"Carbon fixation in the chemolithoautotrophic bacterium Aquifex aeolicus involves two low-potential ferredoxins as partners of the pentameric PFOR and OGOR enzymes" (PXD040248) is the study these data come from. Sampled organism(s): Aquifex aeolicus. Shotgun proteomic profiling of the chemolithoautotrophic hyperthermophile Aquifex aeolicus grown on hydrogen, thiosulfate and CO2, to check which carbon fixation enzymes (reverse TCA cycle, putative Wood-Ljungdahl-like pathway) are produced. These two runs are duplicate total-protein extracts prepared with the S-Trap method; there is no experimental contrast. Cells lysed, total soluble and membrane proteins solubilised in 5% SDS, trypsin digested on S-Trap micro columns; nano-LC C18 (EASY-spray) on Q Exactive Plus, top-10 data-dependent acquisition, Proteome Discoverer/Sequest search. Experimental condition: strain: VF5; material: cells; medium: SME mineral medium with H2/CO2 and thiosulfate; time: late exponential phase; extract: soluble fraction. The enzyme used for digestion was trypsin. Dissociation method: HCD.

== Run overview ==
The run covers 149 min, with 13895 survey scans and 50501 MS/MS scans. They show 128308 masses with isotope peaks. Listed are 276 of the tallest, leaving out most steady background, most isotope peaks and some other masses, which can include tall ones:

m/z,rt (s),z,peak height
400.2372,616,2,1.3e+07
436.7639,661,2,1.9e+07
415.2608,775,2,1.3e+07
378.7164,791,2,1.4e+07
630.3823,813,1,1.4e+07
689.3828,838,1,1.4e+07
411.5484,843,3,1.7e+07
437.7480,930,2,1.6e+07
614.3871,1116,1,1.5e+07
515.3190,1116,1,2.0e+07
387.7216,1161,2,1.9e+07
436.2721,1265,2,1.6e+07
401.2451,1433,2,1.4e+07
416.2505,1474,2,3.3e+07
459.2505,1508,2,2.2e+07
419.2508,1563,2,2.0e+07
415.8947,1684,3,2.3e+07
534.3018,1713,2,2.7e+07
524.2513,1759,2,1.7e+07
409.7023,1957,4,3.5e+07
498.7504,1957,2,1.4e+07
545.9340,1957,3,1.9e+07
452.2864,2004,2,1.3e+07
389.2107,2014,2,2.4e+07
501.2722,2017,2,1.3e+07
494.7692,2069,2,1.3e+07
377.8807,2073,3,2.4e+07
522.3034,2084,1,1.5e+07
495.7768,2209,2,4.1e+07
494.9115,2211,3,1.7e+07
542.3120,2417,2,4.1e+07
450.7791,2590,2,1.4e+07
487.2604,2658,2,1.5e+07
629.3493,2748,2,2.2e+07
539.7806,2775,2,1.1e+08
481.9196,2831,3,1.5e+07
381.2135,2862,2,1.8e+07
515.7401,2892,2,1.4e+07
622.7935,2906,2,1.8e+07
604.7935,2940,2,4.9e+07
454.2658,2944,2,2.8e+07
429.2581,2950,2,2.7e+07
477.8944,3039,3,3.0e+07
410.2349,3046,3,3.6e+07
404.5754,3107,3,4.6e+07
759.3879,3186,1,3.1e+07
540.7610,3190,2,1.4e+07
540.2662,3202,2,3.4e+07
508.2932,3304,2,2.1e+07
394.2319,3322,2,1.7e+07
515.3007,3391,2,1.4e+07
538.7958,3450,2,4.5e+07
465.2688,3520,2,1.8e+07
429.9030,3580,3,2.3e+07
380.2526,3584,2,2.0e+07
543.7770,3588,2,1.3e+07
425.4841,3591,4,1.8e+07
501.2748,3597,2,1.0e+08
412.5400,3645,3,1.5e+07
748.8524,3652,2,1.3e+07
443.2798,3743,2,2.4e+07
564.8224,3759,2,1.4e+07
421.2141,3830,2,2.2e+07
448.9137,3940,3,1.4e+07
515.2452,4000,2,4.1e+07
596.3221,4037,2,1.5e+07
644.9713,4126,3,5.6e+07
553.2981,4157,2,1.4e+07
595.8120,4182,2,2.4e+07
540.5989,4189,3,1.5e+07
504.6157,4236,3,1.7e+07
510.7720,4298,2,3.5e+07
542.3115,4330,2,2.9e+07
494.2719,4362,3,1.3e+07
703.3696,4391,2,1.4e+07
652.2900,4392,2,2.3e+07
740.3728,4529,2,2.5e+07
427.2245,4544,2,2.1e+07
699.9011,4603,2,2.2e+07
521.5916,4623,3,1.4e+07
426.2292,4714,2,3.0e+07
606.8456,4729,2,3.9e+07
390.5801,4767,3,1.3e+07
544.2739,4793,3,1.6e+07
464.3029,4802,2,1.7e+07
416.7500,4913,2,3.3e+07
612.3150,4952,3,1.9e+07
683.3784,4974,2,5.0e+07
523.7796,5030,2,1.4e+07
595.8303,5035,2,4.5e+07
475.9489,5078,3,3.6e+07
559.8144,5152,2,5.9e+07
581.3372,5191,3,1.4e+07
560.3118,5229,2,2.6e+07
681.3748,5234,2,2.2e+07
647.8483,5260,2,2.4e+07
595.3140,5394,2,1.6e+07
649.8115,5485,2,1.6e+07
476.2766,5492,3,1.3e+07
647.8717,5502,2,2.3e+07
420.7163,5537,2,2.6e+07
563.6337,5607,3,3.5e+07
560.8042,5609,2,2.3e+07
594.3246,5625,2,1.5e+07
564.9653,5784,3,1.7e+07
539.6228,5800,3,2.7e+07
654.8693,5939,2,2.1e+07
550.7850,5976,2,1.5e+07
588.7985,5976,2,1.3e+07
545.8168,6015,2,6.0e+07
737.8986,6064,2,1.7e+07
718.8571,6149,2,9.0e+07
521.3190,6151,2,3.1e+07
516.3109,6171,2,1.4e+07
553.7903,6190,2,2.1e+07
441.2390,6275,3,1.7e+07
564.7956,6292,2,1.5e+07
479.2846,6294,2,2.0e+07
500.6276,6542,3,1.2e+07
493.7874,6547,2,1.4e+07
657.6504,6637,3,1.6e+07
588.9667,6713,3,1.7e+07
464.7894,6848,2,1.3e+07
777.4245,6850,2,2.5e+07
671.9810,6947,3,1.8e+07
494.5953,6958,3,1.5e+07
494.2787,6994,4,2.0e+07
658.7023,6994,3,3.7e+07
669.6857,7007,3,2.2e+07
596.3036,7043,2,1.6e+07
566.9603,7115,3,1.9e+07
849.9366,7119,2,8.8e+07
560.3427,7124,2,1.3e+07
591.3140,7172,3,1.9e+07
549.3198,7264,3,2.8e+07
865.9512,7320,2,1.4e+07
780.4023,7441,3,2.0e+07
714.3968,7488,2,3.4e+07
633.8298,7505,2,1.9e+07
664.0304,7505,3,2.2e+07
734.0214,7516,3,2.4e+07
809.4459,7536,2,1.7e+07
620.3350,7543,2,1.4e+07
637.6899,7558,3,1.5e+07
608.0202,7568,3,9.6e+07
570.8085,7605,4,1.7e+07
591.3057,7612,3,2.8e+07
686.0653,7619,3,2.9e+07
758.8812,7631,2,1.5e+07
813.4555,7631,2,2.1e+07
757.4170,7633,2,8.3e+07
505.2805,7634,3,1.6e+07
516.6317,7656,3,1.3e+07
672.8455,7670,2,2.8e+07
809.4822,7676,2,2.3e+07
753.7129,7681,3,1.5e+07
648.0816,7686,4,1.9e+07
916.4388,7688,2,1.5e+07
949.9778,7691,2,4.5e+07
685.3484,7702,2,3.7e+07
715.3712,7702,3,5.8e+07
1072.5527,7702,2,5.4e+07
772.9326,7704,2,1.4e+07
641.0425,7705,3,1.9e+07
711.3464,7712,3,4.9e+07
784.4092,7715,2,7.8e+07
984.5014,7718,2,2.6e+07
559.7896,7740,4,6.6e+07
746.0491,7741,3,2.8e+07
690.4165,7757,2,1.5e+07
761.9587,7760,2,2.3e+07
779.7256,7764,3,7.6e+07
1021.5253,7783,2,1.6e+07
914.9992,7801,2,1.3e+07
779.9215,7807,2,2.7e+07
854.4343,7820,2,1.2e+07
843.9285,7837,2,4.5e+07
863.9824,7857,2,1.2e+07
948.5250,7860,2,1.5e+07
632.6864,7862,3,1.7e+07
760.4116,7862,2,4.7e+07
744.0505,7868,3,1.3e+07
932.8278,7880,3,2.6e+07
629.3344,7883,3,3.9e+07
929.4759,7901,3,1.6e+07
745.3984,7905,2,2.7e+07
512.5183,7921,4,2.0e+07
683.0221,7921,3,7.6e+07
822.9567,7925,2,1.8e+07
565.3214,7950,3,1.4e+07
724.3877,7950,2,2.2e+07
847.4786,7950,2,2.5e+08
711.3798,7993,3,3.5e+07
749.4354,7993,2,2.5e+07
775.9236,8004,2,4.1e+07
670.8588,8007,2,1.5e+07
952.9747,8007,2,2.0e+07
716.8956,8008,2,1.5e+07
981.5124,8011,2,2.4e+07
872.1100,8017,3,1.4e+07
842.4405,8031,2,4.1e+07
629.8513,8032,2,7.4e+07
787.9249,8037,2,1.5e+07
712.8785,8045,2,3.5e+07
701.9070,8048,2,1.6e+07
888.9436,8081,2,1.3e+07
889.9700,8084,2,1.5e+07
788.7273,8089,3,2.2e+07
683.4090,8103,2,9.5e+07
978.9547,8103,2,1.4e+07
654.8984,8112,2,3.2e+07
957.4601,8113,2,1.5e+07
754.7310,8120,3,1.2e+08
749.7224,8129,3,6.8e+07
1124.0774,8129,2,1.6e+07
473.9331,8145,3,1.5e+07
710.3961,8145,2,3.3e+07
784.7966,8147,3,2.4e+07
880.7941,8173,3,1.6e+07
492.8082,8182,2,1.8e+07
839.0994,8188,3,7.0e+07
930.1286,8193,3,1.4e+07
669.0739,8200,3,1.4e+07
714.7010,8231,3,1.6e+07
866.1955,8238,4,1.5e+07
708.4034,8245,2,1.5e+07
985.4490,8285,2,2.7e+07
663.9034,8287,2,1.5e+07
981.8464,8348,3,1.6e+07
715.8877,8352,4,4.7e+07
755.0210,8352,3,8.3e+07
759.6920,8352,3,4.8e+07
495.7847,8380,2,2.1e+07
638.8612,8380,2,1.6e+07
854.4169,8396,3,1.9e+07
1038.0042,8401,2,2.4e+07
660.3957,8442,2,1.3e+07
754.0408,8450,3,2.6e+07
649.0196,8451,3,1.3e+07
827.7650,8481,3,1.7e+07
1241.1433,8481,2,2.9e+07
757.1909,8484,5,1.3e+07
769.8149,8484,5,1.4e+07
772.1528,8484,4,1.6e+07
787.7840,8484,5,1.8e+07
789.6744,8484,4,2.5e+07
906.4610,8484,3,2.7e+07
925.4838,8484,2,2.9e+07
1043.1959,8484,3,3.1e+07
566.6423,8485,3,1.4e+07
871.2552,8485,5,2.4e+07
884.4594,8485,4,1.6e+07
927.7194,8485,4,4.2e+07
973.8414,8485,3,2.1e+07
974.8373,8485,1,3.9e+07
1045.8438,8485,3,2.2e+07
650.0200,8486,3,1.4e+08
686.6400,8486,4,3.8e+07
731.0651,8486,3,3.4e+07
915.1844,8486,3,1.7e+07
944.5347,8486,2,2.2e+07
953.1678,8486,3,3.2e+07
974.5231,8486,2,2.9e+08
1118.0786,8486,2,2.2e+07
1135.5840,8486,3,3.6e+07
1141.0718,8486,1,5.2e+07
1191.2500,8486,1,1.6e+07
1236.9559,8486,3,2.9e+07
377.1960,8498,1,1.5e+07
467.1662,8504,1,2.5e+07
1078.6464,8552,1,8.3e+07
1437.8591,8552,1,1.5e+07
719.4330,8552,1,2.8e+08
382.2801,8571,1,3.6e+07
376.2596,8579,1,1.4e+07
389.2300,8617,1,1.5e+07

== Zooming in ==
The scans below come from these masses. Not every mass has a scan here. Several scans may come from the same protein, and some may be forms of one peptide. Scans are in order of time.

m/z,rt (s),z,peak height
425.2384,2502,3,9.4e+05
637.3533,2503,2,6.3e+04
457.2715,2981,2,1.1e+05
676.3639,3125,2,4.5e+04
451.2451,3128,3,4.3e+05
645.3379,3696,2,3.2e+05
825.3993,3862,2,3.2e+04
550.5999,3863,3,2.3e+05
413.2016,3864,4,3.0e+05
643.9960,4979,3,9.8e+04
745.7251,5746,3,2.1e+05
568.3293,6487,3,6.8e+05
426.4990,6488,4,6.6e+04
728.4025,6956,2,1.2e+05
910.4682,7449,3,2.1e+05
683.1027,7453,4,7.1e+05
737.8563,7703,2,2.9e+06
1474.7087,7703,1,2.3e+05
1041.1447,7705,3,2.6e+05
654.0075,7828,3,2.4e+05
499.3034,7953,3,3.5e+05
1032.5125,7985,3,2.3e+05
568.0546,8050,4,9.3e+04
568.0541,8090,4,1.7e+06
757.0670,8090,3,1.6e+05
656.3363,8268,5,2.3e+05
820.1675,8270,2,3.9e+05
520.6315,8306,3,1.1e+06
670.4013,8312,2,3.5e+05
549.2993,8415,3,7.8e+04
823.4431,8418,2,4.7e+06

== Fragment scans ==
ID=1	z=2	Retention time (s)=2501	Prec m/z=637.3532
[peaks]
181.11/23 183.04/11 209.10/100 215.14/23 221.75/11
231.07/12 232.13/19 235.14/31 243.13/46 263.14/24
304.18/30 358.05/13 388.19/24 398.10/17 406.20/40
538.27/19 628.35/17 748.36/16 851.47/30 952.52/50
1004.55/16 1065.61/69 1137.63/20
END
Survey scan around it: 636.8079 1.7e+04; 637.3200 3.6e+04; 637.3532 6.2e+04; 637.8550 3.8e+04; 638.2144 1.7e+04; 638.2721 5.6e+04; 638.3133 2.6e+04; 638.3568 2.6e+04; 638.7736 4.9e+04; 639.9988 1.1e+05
Peak annotations:
a2+: 181.11
b2+: 209.10
int(IT): 215.14
b3-H2O+: 304.18
y4+: 538.27
p-H2O++: 628.35
y7+: 851.47
y8+: 952.52
y9+: 1065.61
Interpretation: HAITTIVPHER (highly likely, 90%)

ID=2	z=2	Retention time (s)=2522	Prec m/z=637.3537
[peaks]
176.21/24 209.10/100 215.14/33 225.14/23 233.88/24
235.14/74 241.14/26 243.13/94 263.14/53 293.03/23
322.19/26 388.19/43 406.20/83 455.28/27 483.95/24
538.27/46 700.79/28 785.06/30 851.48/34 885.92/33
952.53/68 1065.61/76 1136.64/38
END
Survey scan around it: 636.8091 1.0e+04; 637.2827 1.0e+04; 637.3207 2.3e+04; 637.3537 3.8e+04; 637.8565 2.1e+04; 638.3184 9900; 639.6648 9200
The same precursor as scan 1 and at about the same time. Recurring here: scan 1's b2+, y4+, y7+, y8+ and y9+.
Peak annotations:
b2+: 209.10
b3+: 322.19
y4+: 538.27
y7+: 851.48
y8+: 952.53
y9+: 1065.61
y10+: 1136.64
Interpretation: HAITTIVPHER (almost certain, 99%)

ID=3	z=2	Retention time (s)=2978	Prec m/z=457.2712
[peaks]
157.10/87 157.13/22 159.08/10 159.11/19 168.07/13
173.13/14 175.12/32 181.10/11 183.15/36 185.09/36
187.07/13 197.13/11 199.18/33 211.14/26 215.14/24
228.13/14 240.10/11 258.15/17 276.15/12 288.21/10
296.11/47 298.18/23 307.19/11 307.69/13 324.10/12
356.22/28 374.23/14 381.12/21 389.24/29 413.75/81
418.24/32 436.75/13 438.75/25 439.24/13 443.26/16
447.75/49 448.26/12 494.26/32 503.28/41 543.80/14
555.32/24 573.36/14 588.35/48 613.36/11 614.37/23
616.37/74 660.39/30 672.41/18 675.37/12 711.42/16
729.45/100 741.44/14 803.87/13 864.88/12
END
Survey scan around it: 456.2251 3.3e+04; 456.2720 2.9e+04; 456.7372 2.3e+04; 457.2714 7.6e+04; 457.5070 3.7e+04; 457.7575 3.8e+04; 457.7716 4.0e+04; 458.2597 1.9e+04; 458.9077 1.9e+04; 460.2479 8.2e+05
Peak annotations:
a2+: 157.10
b2+: 185.09
b3+: 298.18
int(LIE): 356.22
y3+: 374.23
y7++: 413.75
p-H2O++: 448.26
y4+: 503.28
y5+: 616.37
y6+: 729.45
Interpretation: SPLIEQVK (almost certain, 99%)

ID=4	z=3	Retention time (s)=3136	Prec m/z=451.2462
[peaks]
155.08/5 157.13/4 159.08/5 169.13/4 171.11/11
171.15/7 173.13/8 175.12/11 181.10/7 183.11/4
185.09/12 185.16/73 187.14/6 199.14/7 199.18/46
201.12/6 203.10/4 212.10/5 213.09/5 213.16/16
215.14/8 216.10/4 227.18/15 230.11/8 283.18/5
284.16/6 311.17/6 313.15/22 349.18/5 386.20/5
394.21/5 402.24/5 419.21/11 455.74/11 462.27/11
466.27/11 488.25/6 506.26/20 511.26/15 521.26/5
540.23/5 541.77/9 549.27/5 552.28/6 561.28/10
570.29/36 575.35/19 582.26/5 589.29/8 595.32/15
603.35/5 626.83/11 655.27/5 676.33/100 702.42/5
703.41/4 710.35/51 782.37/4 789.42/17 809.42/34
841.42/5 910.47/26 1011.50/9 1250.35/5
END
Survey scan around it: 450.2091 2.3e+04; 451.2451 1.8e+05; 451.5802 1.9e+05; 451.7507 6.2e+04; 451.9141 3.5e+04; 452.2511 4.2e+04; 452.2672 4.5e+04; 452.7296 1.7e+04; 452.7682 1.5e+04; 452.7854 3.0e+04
Peak annotations:
a2+: 185.16
int(GAT-H2O): 212.10
b2+: 213.16
int(GAT): 230.11
y7++: 455.74
y3+: 466.27
y8++: 506.26
y9++: 541.77
y10-H2O++: 561.28
y10++: 570.29
y4+: 595.32
y11++: 626.83
y5+: 710.35
y6+: 809.42
y7+: 910.47
y8+: 1011.50
Interpretation: VIGATTVDEYRK (almost certain, 99%)

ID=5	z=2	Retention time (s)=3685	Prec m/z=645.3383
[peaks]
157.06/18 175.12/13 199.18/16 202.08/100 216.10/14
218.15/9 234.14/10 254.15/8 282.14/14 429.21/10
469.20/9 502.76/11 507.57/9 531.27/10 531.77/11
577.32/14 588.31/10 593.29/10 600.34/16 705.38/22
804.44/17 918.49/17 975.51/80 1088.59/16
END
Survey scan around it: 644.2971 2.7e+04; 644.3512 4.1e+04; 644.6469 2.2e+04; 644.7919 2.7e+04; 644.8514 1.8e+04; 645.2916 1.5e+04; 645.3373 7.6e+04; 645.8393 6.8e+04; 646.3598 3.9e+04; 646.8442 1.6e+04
Peak annotations:
b2+: 202.08
y2+: 234.14
b5-NH3+: 469.20
y5+: 577.32
y6+: 705.38
y7+: 804.44
y8+: 918.49
y9+: 975.51
y10+: 1088.59
Interpretation: SNIGNVQTELSK (almost certain, 99%)

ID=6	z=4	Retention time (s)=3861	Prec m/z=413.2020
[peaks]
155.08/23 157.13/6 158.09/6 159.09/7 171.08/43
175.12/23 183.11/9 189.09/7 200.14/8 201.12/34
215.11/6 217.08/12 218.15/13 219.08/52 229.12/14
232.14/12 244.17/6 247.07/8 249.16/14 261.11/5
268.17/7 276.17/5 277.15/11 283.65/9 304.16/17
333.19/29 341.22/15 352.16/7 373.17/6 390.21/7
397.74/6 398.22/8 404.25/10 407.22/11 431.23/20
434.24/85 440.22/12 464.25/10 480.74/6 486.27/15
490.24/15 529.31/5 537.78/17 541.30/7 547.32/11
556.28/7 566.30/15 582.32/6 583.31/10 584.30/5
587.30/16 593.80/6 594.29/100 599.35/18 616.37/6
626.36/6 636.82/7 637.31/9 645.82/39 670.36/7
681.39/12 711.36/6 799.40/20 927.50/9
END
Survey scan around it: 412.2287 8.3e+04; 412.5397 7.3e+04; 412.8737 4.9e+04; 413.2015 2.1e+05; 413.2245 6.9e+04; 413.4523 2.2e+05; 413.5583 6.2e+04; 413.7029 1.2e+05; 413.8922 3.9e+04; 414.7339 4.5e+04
Peak annotations:
y2-H2O+: 200.14
a2+: 201.12
y2+: 218.15
b2+: 229.12
y4+: 404.25
y8++: 464.25
y9++: 537.78
y10-NH3++: 593.80
y11-H2O++: 636.82
y11-NH3++: 637.31
y11++: 645.82
y6+: 670.36
y7+: 799.40
y8+: 927.50
Interpretation: LDMSEFKEEHSVAK (almost certain, 99%)

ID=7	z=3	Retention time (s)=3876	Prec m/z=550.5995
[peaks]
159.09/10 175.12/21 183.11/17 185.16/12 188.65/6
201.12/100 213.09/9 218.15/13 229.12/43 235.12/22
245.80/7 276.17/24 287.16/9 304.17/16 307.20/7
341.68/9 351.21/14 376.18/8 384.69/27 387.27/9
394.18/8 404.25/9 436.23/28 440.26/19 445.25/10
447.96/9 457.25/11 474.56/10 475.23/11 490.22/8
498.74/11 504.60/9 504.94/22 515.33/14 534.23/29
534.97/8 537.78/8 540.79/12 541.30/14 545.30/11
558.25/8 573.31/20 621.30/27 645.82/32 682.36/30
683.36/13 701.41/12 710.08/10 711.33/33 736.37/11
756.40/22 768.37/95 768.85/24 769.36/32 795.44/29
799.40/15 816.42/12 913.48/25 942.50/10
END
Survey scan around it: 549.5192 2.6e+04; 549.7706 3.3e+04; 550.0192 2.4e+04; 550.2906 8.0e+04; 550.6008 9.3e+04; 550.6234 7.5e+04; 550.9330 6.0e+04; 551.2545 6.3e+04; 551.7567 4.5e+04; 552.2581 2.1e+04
Same neutral mass as scan 6, in a different charge state and at about the same time. Shared peaks include that scan's b2+, y2+, y4+, y7+, y9++ and y11++.
Peak annotations:
a2+: 201.12
y2+: 218.15
b2+: 229.12
y4+: 404.25
y12+++: 474.56
y9++: 537.78
y11++: 645.82
y12++: 711.33
y13++: 768.85
y7+: 799.40
Interpretation: LDMSEFKEEHSVAK (almost certain, 99%)

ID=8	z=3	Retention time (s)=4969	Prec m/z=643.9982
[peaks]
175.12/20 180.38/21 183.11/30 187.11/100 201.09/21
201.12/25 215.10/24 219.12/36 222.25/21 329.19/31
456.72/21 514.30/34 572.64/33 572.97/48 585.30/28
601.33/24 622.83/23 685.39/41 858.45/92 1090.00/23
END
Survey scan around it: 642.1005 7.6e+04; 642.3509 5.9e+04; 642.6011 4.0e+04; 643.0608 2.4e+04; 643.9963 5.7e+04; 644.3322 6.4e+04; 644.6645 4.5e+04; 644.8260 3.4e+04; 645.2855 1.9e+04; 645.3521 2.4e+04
Peak annotations:
y1+: 175.12
int(VT-H2O): 183.11
a2+: 187.11
int(VT): 201.12
b2+: 215.10
y4+: 514.30
y14+++: 572.64
y14+++ isotope: 572.97
y5+: 601.33
y10++: 622.83
y14++: 858.45
Interpretation: DVTQELKEEEKSPLER (highly likely, 90%)

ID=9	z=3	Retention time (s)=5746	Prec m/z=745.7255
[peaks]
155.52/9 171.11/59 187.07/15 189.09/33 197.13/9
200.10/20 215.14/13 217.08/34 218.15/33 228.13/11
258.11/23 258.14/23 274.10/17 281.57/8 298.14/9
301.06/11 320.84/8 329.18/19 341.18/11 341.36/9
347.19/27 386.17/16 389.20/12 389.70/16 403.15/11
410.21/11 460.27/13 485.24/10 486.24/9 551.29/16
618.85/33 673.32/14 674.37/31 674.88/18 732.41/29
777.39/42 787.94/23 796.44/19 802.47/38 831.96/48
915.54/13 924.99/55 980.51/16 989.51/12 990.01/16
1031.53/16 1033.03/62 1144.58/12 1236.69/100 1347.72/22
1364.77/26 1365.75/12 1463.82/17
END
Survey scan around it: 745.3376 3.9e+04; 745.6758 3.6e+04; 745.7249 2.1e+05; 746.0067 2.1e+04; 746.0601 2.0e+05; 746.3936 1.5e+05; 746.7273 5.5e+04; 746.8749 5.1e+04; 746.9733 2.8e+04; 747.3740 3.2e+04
Peak annotations:
b2+: 171.11
int(EG): 187.07
int(SE-CO): 189.09
int(AQ): 200.10
int(SE): 217.08
y2+: 218.15
int(QV): 228.13
int(GEA): 258.11
b3+: 258.14
int(SEG): 274.10
y3-H2O+: 329.18
y3+: 347.19
int(GEAQ): 386.17
int(SEGE): 403.15
y4+: 460.27
y12++: 618.85
y13-NH3++: 674.37
y14++: 732.41
y15-NH3++: 787.94
y15++: 796.44
y8+: 802.47
y16++: 831.96
y9+: 915.54
y18++: 924.99
y19-H2O++: 980.51
y19++: 989.51
y19++ isotope: 990.01
y20++: 1033.03
y12+: 1236.69
y13-NH3+: 1347.72
y14+: 1463.82
Interpretation: AVSEGEAQVQPSHISAALIEAK (almost certain, 99%)

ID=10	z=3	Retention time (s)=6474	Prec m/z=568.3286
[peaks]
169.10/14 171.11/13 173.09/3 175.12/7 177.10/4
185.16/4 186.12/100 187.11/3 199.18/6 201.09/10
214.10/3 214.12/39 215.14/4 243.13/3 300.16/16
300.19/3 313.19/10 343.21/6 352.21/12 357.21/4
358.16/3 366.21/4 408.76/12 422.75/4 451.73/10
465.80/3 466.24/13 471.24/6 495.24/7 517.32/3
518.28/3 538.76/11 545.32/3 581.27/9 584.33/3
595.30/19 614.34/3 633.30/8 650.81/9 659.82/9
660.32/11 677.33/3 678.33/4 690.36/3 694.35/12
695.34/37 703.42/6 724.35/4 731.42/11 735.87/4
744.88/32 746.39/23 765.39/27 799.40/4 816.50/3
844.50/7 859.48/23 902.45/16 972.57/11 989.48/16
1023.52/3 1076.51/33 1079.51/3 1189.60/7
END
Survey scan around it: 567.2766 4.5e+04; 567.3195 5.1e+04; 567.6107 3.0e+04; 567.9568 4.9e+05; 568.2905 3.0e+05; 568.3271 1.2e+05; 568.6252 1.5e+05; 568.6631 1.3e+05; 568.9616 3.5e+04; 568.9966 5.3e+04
Peak annotations:
b6-H2O++: 357.21
b6++: 366.21
b7++: 422.75
a4+: 517.32
y4+: 518.28
b4+: 545.32
b5-H2O+: 614.34
y5+: 633.30
a6+: 703.42
b6+: 731.42
y6+: 746.39
a7+: 816.50
b7+: 844.50
y7+: 859.48
y8+: 972.57
Interpretation: RKPYSVILLDEIEK (highly likely, 90%)
Probable co-eluting peptide: NVVAEISSHALDQYR [z=3] - y1+ 175.12, b2+ 214.12, b3+ 313.19, y3+ 466.24, y4+ 581.27, y5+ 694.35, y6+ 765.39, y7+ 902.45, y8+ 989.48, y9+ 1076.51, y10+ 1189.60

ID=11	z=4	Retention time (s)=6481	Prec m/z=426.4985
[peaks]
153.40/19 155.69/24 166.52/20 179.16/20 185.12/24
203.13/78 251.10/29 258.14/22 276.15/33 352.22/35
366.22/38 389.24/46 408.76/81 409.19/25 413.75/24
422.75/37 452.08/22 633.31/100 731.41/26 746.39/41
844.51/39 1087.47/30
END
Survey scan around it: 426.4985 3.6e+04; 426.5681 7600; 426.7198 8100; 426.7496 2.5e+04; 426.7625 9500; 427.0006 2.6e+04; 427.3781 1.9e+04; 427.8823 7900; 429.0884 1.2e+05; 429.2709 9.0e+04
The same neutral mass as scan 10, at another charge and at about the same time. The peaks in common include scan 10's b6+, b6++, b7+, b7++, y5+ and y6+.
Peak annotations:
int(YS): 251.10
y2-H2O+: 258.14
y2+: 276.15
b6++: 366.22
y3+: 389.24
b7-H2O++: 413.75
b7++: 422.75
y5+: 633.31
b6+: 731.41
y6+: 746.39
b7+: 844.51
Interpretation: RKPYSVILLDEIEK (highly likely, 90%)

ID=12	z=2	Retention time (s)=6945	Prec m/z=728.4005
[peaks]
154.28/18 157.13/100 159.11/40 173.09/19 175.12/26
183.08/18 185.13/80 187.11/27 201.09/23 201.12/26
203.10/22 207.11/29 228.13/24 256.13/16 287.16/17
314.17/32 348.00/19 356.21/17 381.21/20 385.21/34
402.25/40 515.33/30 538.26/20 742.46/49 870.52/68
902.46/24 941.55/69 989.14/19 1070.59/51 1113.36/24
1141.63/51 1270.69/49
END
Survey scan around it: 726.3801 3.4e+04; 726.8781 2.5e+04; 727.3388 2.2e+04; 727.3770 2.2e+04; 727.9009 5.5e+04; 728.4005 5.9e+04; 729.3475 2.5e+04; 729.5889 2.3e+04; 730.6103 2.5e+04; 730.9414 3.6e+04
Peak annotations:
a2+: 157.13
int(EA-CO): 173.09
y1+: 175.12
int(EA-H2O): 183.08
b2+: 185.13
int(EA): 201.09
int(NL): 228.13
b3+: 314.17
b4+: 385.21
y3+: 402.25
y4+: 515.33
y6+: 742.46
y7+: 870.52
y8+: 941.55
y9+: 1070.59
y10+: 1141.63
y11+: 1270.69
Interpretation: AIEAEAQNLINLR as its M+1 isotope (almost certain, 99%)

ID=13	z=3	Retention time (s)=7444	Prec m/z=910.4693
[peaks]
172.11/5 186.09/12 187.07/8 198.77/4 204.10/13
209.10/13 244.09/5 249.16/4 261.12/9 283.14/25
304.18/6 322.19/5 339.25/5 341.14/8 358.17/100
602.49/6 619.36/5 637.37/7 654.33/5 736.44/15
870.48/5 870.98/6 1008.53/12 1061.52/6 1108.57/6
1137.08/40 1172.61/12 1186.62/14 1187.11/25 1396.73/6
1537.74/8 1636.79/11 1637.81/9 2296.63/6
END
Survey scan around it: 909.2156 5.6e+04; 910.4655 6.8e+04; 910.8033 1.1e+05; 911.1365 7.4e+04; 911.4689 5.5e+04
Peak annotations:
y2-H2O+: 186.09
y2-NH3+: 187.07
y2+: 204.10
b2+: 209.10
y3-NH3+: 244.09
y3+: 261.12
int(PGQ): 283.14
b3-H2O+: 304.18
b3+: 322.19
y4-NH3+: 341.14
y4+: 358.17
b6-H2O+: 619.36
b6+: 637.37
b7+: 736.44
b15++: 870.48
b17++: 1008.53
b19++: 1108.57
b20++: 1137.08
b21++: 1186.62
Interpretation: HAITTIVPHERLEIEFEEAGVPGQG (highly likely, 90%)

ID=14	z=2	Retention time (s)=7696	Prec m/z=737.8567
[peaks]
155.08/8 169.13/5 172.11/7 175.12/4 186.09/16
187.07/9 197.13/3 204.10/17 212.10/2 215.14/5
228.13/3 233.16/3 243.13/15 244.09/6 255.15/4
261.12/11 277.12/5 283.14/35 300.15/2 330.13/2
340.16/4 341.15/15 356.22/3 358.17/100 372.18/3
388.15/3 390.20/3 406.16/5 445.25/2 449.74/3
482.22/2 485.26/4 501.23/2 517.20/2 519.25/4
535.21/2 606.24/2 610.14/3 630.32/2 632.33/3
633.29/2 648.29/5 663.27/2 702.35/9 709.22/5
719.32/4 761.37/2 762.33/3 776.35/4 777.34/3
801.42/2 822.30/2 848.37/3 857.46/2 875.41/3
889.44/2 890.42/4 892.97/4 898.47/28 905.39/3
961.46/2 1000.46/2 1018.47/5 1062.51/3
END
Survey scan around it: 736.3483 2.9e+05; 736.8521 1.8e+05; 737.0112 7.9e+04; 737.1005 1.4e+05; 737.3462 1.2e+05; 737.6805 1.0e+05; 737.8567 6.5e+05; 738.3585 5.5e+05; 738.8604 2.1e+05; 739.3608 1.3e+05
Compared with scan 13, the neutral mass is about 1254.69 Da lighter. Shared peaks include that scan's y2+, y3+ and y4+.
Peak annotations:
int(PG): 155.08
int(VP-CO): 169.13
y2-H2O+: 186.09
y2-NH3+: 187.07
int(VP): 197.13
y2+: 204.10
a2+: 215.14
int(AGV): 228.13
b2+: 243.13
y3-NH3+: 244.09
y3+: 261.12
int(EF): 277.12
int(PGQ): 283.14
int(EEA): 330.13
y4-H2O+: 340.16
y4-NH3+: 341.15
b3+: 356.22
y4+: 358.17
int(EIE): 372.18
int(EFE-H2O): 388.15
int(IEF): 390.20
int(EFE): 406.16
b4+: 485.26
int(EIEF): 519.25
int(EFEE): 535.21
b5+: 632.33
b6+: 761.37
b7+: 890.42
b8+: 961.46
b9-H2O+: 1000.46
b9+: 1018.47
Interpretation: LEIEFEEAGVPGQG (almost certain, 99%)

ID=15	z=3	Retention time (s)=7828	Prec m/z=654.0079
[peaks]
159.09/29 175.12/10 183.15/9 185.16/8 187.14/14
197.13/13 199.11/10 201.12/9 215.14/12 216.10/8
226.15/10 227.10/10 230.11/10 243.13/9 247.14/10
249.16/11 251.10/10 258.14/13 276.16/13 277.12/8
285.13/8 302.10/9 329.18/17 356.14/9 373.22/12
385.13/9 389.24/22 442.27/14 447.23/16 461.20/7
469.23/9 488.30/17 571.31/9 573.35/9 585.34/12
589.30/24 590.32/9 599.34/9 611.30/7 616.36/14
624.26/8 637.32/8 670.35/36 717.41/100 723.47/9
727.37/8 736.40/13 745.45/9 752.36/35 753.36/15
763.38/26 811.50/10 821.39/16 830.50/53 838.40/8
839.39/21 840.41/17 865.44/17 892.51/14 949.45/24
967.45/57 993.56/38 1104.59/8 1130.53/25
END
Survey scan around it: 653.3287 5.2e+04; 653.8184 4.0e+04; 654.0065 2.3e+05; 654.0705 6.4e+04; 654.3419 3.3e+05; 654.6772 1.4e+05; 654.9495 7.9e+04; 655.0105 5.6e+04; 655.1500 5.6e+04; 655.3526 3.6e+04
Peak annotations:
int(LT-CO): 187.14
int(LT-H2O): 197.13
int(PT): 199.11
int(LT): 215.14
int(SQ): 216.10
b2+: 226.15
int(TQ): 230.11
int(LE): 243.13
int(YS): 251.10
y2-H2O+: 258.14
y2+: 276.16
int(TQV): 329.18
y3+: 389.24
int(LTQV): 442.27
int(PTFD): 461.20
y4+: 488.30
b5+: 589.30
y5-NH3+: 599.34
y15+++: 611.30
y5+: 616.36
y6+: 717.41
b6+: 752.36
b7-H2O+: 821.39
y7+: 830.50
b7+: 839.39
b8-H2O+: 949.45
b8+: 967.45
y8+: 993.56
y9-NH3+: 1104.59
b9+: 1130.53
Interpretation: KPTFDYSQYLTQVLEK (almost certain, 99%)

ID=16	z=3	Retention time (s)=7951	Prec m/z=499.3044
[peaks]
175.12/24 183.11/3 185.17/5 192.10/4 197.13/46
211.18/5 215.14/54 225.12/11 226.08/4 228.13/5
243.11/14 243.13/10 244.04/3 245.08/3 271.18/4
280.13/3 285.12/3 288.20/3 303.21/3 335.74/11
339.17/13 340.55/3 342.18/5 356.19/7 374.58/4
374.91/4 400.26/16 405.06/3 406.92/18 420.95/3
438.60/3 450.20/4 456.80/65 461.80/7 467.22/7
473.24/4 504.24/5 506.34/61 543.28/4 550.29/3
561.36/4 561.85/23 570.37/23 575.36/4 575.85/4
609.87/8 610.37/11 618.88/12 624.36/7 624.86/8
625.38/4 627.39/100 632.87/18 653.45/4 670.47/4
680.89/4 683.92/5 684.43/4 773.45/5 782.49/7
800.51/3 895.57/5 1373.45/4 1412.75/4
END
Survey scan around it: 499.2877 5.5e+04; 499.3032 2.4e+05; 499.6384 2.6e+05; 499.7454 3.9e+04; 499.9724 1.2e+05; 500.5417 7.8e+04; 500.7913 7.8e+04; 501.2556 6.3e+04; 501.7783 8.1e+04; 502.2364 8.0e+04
Peak annotations:
y1+: 175.12
a2+: 215.14
b2-H2O+: 225.12
int(IN): 228.13
int(NQ): 243.11
b2+: 243.13
y5++: 335.74
b3-H2O+: 339.17
int(NQV): 342.18
int(INQ): 356.19
y6++: 400.26
y7++: 456.80
b4-H2O+: 467.22
y8++: 506.34
y9-H2O++: 561.36
y9-NH3++: 561.85
y9++: 570.37
y10-NH3++: 618.88
y10++: 627.39
y5-NH3+: 653.45
y5+: 670.47
y11++: 683.92
y6-NH3+: 782.49
y7-NH3+: 895.57
Interpretation: EINQVIEILLRR (almost certain, 98%)

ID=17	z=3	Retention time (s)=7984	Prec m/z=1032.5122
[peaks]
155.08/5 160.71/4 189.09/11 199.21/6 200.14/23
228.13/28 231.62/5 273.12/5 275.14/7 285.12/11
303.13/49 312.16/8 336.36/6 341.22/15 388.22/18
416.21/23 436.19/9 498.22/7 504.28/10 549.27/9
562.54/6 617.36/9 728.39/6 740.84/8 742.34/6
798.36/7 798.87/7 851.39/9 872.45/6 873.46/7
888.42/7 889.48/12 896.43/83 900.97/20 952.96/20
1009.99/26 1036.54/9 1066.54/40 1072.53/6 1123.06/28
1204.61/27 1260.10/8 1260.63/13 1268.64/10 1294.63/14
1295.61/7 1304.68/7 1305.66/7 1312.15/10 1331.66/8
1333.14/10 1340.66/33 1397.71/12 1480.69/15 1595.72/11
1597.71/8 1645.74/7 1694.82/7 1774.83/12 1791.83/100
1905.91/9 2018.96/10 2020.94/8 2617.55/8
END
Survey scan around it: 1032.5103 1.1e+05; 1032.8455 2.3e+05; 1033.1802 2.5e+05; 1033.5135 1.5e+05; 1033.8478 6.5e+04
Peak annotations:
b2+: 189.09
int(NI-CO): 200.14
int(NI): 228.13
int(GSQ): 273.12
a3+: 275.14
b3-H2O+: 285.12
b3+: 303.13
int(PVD): 312.16
int(LLN): 341.22
a4+: 388.22
b4+: 416.21
int(GSQY): 436.19
int(PVDAD): 498.22
int(YLLN): 504.28
y12++: 740.84
y13++: 798.36
b8+: 851.39
y15++: 896.43
y16++: 952.96
y17++: 1009.99
y8+: 1036.54
y18++: 1066.54
y19++: 1123.06
y20++: 1204.61
y21++: 1268.64
y10+: 1294.63
b12+: 1304.68
y22++: 1312.15
y23-H2O++: 1331.66
y23++: 1340.66
y12+: 1480.69
y13+: 1595.72
y15+: 1791.83
y17+: 2018.96
Interpretation: TSNIGSQYLLNIPVDADEETLNREFEK (almost certain, 99%)

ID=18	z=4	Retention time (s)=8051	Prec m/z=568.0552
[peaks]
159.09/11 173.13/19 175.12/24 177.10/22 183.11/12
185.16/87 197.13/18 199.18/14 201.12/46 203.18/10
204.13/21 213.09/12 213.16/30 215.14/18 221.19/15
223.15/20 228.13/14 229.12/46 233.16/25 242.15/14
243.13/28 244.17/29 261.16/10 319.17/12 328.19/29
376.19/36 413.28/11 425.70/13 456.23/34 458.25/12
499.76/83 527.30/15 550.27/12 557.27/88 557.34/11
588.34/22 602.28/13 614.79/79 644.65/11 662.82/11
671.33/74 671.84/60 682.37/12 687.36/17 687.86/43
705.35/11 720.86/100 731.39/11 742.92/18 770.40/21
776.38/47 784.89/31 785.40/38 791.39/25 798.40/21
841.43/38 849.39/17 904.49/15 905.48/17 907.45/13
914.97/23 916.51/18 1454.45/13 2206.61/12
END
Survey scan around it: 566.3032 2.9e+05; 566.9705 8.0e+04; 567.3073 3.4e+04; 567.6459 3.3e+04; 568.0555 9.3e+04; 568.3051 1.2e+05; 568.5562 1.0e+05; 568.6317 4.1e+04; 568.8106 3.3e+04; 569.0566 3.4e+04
Peak annotations:
y1+: 175.12
a2+: 185.16
int(LT-H2O): 197.13
int(LD-CO): 201.12
b2+: 213.16
int(LT): 215.14
int(QV): 228.13
int(LD): 229.12
int(LQ): 242.15
b3+: 328.19
int(DLF): 376.19
y4+: 456.23
y9++: 499.76
y10++: 557.27
b5+: 588.34
y11++: 614.79
y12-NH3++: 662.82
y12++: 671.33
y13++: 720.86
b13++: 742.92
y14-NH3++: 776.38
y14++: 784.89
y7+: 785.40
y15++: 841.43
y16++: 914.97
Interpretation: VLDLFLQVLDDGRLTDSHGR (almost certain, 99%)

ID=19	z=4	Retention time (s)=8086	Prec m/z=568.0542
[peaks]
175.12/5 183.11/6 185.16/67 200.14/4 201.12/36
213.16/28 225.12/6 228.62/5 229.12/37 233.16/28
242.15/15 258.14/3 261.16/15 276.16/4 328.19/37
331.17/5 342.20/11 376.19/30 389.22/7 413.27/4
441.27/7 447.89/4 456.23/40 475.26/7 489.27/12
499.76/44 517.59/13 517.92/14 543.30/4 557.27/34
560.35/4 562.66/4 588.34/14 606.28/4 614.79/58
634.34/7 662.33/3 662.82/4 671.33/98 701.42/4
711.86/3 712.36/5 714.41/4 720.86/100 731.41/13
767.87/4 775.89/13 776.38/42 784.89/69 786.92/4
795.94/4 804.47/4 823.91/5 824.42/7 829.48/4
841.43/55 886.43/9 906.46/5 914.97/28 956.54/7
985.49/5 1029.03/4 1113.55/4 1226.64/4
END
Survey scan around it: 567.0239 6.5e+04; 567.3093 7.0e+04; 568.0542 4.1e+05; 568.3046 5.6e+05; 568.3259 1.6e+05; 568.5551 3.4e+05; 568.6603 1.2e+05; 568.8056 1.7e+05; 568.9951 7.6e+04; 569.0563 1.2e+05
Same precursor as scan 18. The peaks in common include that scan's y9++, y10++, y11++, y12++, y13++, y14++, y15++ and y16++.
Peak annotations:
y1+: 175.12
a2+: 185.16
int(LD-CO): 201.12
b2+: 213.16
y4++: 228.62
int(LD): 229.12
int(LF-CO): 233.16
int(LQ): 242.15
int(LF): 261.16
b3+: 328.19
int(LDL): 342.20
int(DLF): 376.19
int(FLQ): 389.22
a4+: 413.27
b4+: 441.27
y12+++: 447.89
y4+: 456.23
int(LDLF): 489.27
y9++: 499.76
y10++: 557.27
a5+: 560.35
b5+: 588.34
y11-NH3++: 606.28
y11++: 614.79
y12-H2O++: 662.33
y12-NH3++: 662.82
y12++: 671.33
b6+: 701.42
y13-H2O++: 711.86
y13-NH3++: 712.36
y13++: 720.86
y14-H2O++: 775.89
y14-NH3++: 776.38
y14++: 784.89
b7+: 829.48
y15++: 841.43
y16-NH3++: 906.46
y16++: 914.97
y18++: 1029.03
Interpretation: VLDLFLQVLDDGRLTDSHGR (almost certain, 99%)

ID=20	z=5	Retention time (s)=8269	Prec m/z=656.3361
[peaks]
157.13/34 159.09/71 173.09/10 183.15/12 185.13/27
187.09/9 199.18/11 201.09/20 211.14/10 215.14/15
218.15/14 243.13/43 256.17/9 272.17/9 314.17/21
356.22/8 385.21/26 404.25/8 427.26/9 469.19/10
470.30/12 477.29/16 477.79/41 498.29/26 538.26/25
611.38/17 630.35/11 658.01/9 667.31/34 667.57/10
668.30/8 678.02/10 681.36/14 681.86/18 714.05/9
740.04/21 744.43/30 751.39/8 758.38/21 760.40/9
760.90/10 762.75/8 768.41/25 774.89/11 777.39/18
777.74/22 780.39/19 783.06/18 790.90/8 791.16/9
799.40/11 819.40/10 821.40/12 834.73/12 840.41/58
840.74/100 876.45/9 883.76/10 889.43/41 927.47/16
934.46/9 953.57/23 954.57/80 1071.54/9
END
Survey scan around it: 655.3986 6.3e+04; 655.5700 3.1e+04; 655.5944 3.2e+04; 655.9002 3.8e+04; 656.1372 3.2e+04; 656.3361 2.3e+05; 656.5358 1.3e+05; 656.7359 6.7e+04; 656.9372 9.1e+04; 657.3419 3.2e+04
Peak annotations:
a2+: 157.13
b2+: 185.13
y2+: 218.15
b3+: 256.17
int(LAE): 314.17
int(ELL): 356.22
b4+: 385.21
y4+: 404.25
int(LAEL): 427.26
a5+: 470.30
b5+: 498.29
b6+: 611.38
y17+++: 678.02
y19+++: 740.04
y20+++: 783.06
y7+: 799.40
y21+++: 821.40
y22+++: 840.41
y22+++ isotope: 840.74
y23+++: 889.43
Interpretation: ALAELLFGDEDALIRLDMSEFKEEHSVAK as its M+1 isotope (highly likely, 90%)

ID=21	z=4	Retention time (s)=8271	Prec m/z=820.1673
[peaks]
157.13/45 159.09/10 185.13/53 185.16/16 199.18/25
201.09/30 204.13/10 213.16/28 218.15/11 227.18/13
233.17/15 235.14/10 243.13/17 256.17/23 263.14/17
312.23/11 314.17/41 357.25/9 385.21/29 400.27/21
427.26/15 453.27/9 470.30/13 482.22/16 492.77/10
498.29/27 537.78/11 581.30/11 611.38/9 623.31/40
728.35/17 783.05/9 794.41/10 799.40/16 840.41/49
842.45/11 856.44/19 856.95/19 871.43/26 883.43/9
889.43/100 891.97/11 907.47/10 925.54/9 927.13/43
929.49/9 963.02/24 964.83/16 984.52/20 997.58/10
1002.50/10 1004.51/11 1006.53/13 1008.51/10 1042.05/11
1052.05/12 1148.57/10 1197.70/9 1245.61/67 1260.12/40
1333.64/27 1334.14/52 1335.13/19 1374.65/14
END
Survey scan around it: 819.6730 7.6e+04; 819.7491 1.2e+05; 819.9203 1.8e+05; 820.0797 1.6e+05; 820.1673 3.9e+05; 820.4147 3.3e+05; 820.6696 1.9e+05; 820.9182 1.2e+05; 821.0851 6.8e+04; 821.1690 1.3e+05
Peak annotations:
a2+: 157.13
b2+: 185.13
int(LL-CO): 199.18
int(AE): 201.09
y2+: 218.15
int(LL): 227.18
int(EL): 243.13
b3+: 256.17
int(LAE): 314.17
b4+: 385.21
int(LAEL): 427.26
a5+: 470.30
b5+: 498.29
y9++: 537.78
b6+: 611.38
y20+++: 783.05
y7+: 799.40
y22+++: 840.41
y23+++: 889.43
y24+++: 927.13
y25+++: 964.83
y18++: 1052.05
b12+: 1245.61
y22++: 1260.12
y23++: 1333.64
y23++ isotope: 1334.14
Interpretation: ALAELLFGDEDALIRLDMSEFKEEHSVAK as its M+1 isotope (highly likely, 90%)

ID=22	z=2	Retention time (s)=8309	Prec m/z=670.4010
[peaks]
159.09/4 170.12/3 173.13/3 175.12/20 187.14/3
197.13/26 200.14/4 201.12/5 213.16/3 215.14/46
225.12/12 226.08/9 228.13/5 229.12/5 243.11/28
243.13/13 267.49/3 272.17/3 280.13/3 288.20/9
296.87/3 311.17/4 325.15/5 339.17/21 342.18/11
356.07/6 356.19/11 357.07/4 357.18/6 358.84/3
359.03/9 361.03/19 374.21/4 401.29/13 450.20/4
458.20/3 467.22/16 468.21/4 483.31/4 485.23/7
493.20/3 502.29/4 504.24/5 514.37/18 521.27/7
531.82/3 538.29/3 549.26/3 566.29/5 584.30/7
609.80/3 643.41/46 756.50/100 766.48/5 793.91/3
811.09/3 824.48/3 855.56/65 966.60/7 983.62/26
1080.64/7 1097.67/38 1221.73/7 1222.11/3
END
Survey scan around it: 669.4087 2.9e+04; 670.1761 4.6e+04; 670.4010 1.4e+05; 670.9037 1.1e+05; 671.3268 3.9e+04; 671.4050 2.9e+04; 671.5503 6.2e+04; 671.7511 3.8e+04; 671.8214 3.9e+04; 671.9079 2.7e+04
Relative to scan 16, the neutral mass is about 156.10 Da lighter. Recurring here: scan 16's b2+ and y1+. Moved by the same mass: scan 16's y5+ to 514.37 (y4+ here).
Peak annotations:
y1+: 175.12
int(IN-CO): 200.14
int(VI): 213.16
a2+: 215.14
b2-H2O+: 225.12
int(IN): 228.13
int(NQ): 243.11
b2+: 243.13
y2+: 288.20
b3-H2O+: 339.17
int(NQV): 342.18
int(INQ): 356.19
b3+: 357.18
y3+: 401.29
b4-H2O+: 467.22
b4-NH3+: 468.21
y8-H2O++: 483.31
b4+: 485.23
y4+: 514.37
b5-H2O+: 566.29
b5+: 584.30
y5+: 643.41
y6+: 756.50
y7+: 855.56
y8-NH3+: 966.60
y8+: 983.62
y9-NH3+: 1080.64
y9+: 1097.67
Interpretation: EINQVIEILLR (almost certain, 99%)

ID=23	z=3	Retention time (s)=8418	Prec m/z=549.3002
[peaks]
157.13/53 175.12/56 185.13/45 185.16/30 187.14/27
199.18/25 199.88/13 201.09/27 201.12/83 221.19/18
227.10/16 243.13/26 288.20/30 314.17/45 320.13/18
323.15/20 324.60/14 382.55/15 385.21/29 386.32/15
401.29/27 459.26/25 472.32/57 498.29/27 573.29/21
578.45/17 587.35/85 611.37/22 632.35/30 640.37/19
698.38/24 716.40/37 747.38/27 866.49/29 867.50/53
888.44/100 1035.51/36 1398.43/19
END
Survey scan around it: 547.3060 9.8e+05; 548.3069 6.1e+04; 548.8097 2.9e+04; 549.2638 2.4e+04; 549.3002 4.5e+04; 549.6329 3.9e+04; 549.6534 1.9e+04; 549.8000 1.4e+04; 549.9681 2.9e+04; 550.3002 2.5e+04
Peak annotations:
a2+: 157.13
y1+: 175.12
b2+: 185.13
int(AE): 201.09
int(EL): 243.13
y2+: 288.20
int(LAE): 314.17
int(FGD): 320.13
b4+: 385.21
y3+: 401.29
y4+: 472.32
b5+: 498.29
y5+: 587.35
b6+: 611.37
y6-H2O+: 698.38
y6+: 716.40
y8+: 888.44
y9+: 1035.51
Interpretation: ALAELLFGDEDALIR (almost certain, 99%)

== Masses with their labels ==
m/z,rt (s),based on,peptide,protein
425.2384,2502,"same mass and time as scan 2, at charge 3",HAITTIVPHER,hfq
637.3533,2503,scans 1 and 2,HAITTIVPHER,hfq
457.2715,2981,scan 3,SPLIEQVK,clpB
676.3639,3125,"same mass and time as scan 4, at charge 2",VIGATTVDEYRK,clpB
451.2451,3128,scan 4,VIGATTVDEYRK,clpB
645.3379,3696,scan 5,SNIGNVQTELSK,clpB
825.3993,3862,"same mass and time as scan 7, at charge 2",LDMSEFKEEHSVAK,clpB
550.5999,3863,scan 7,LDMSEFKEEHSVAK,clpB
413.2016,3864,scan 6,LDMSEFKEEHSVAK,clpB
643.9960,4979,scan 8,DVTQELKEEEKSPLER,clpB
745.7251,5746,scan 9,AVSEGEAQVQPSHISAALIEAK,clpB
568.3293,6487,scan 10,RKPYSVILLDEIEK,clpB
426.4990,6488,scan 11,RKPYSVILLDEIEK,clpB
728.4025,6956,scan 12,AIEAEAQNLINLR as its M+1 isotope,clpB
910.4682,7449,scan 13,HAITTIVPHERLEIEFEEAGVPGQG,hfq
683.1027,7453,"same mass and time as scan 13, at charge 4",HAITTIVPHERLEIEFEEAGVPGQG,hfq
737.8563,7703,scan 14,LEIEFEEAGVPGQG,hfq
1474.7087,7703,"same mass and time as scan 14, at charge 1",LEIEFEEAGVPGQG,hfq
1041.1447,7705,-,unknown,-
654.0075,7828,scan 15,KPTFDYSQYLTQVLEK,clpB
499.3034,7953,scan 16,EINQVIEILLRR,clpB
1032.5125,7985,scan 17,TSNIGSQYLLNIPVDADEETLNREFEK,clpB
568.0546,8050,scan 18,VLDLFLQVLDDGRLTDSHGR,clpB
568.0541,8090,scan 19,VLDLFLQVLDDGRLTDSHGR,clpB
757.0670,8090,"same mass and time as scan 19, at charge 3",VLDLFLQVLDDGRLTDSHGR,clpB
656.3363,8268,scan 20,ALAELLFGDEDALIRLDMSEFKEEHSVAK as its M+1 isotope,clpB
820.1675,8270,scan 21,ALAELLFGDEDALIRLDMSEFKEEHSVAK as its M+1 isotope,clpB
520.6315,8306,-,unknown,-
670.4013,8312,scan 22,EINQVIEILLR,clpB
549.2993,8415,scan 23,ALAELLFGDEDALIR,clpB
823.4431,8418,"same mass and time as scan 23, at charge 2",ALAELLFGDEDALIR,clpB

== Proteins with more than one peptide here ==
- Scans 1, 2, 13 and 14: 3 peptides of RNA-binding protein Hfq (hfq, O66512). These scans cover residues 56-80 of its 80 residues.
- Scans 3, 4, 5, 6, 7, 8, 9, 10, 11, 12, 15, 16, 17, 18, 19, 20, 21, 22 and 23: 15 peptides of Chaperone protein ClpB (clpB, O67588). These scans cover residues 79-91, 99-110, 192-199, 220-235, 240-261, 282-297, 320-331, 443-454, 738-766, 789-802, 807-826 and 838-864 of its 1006 residues.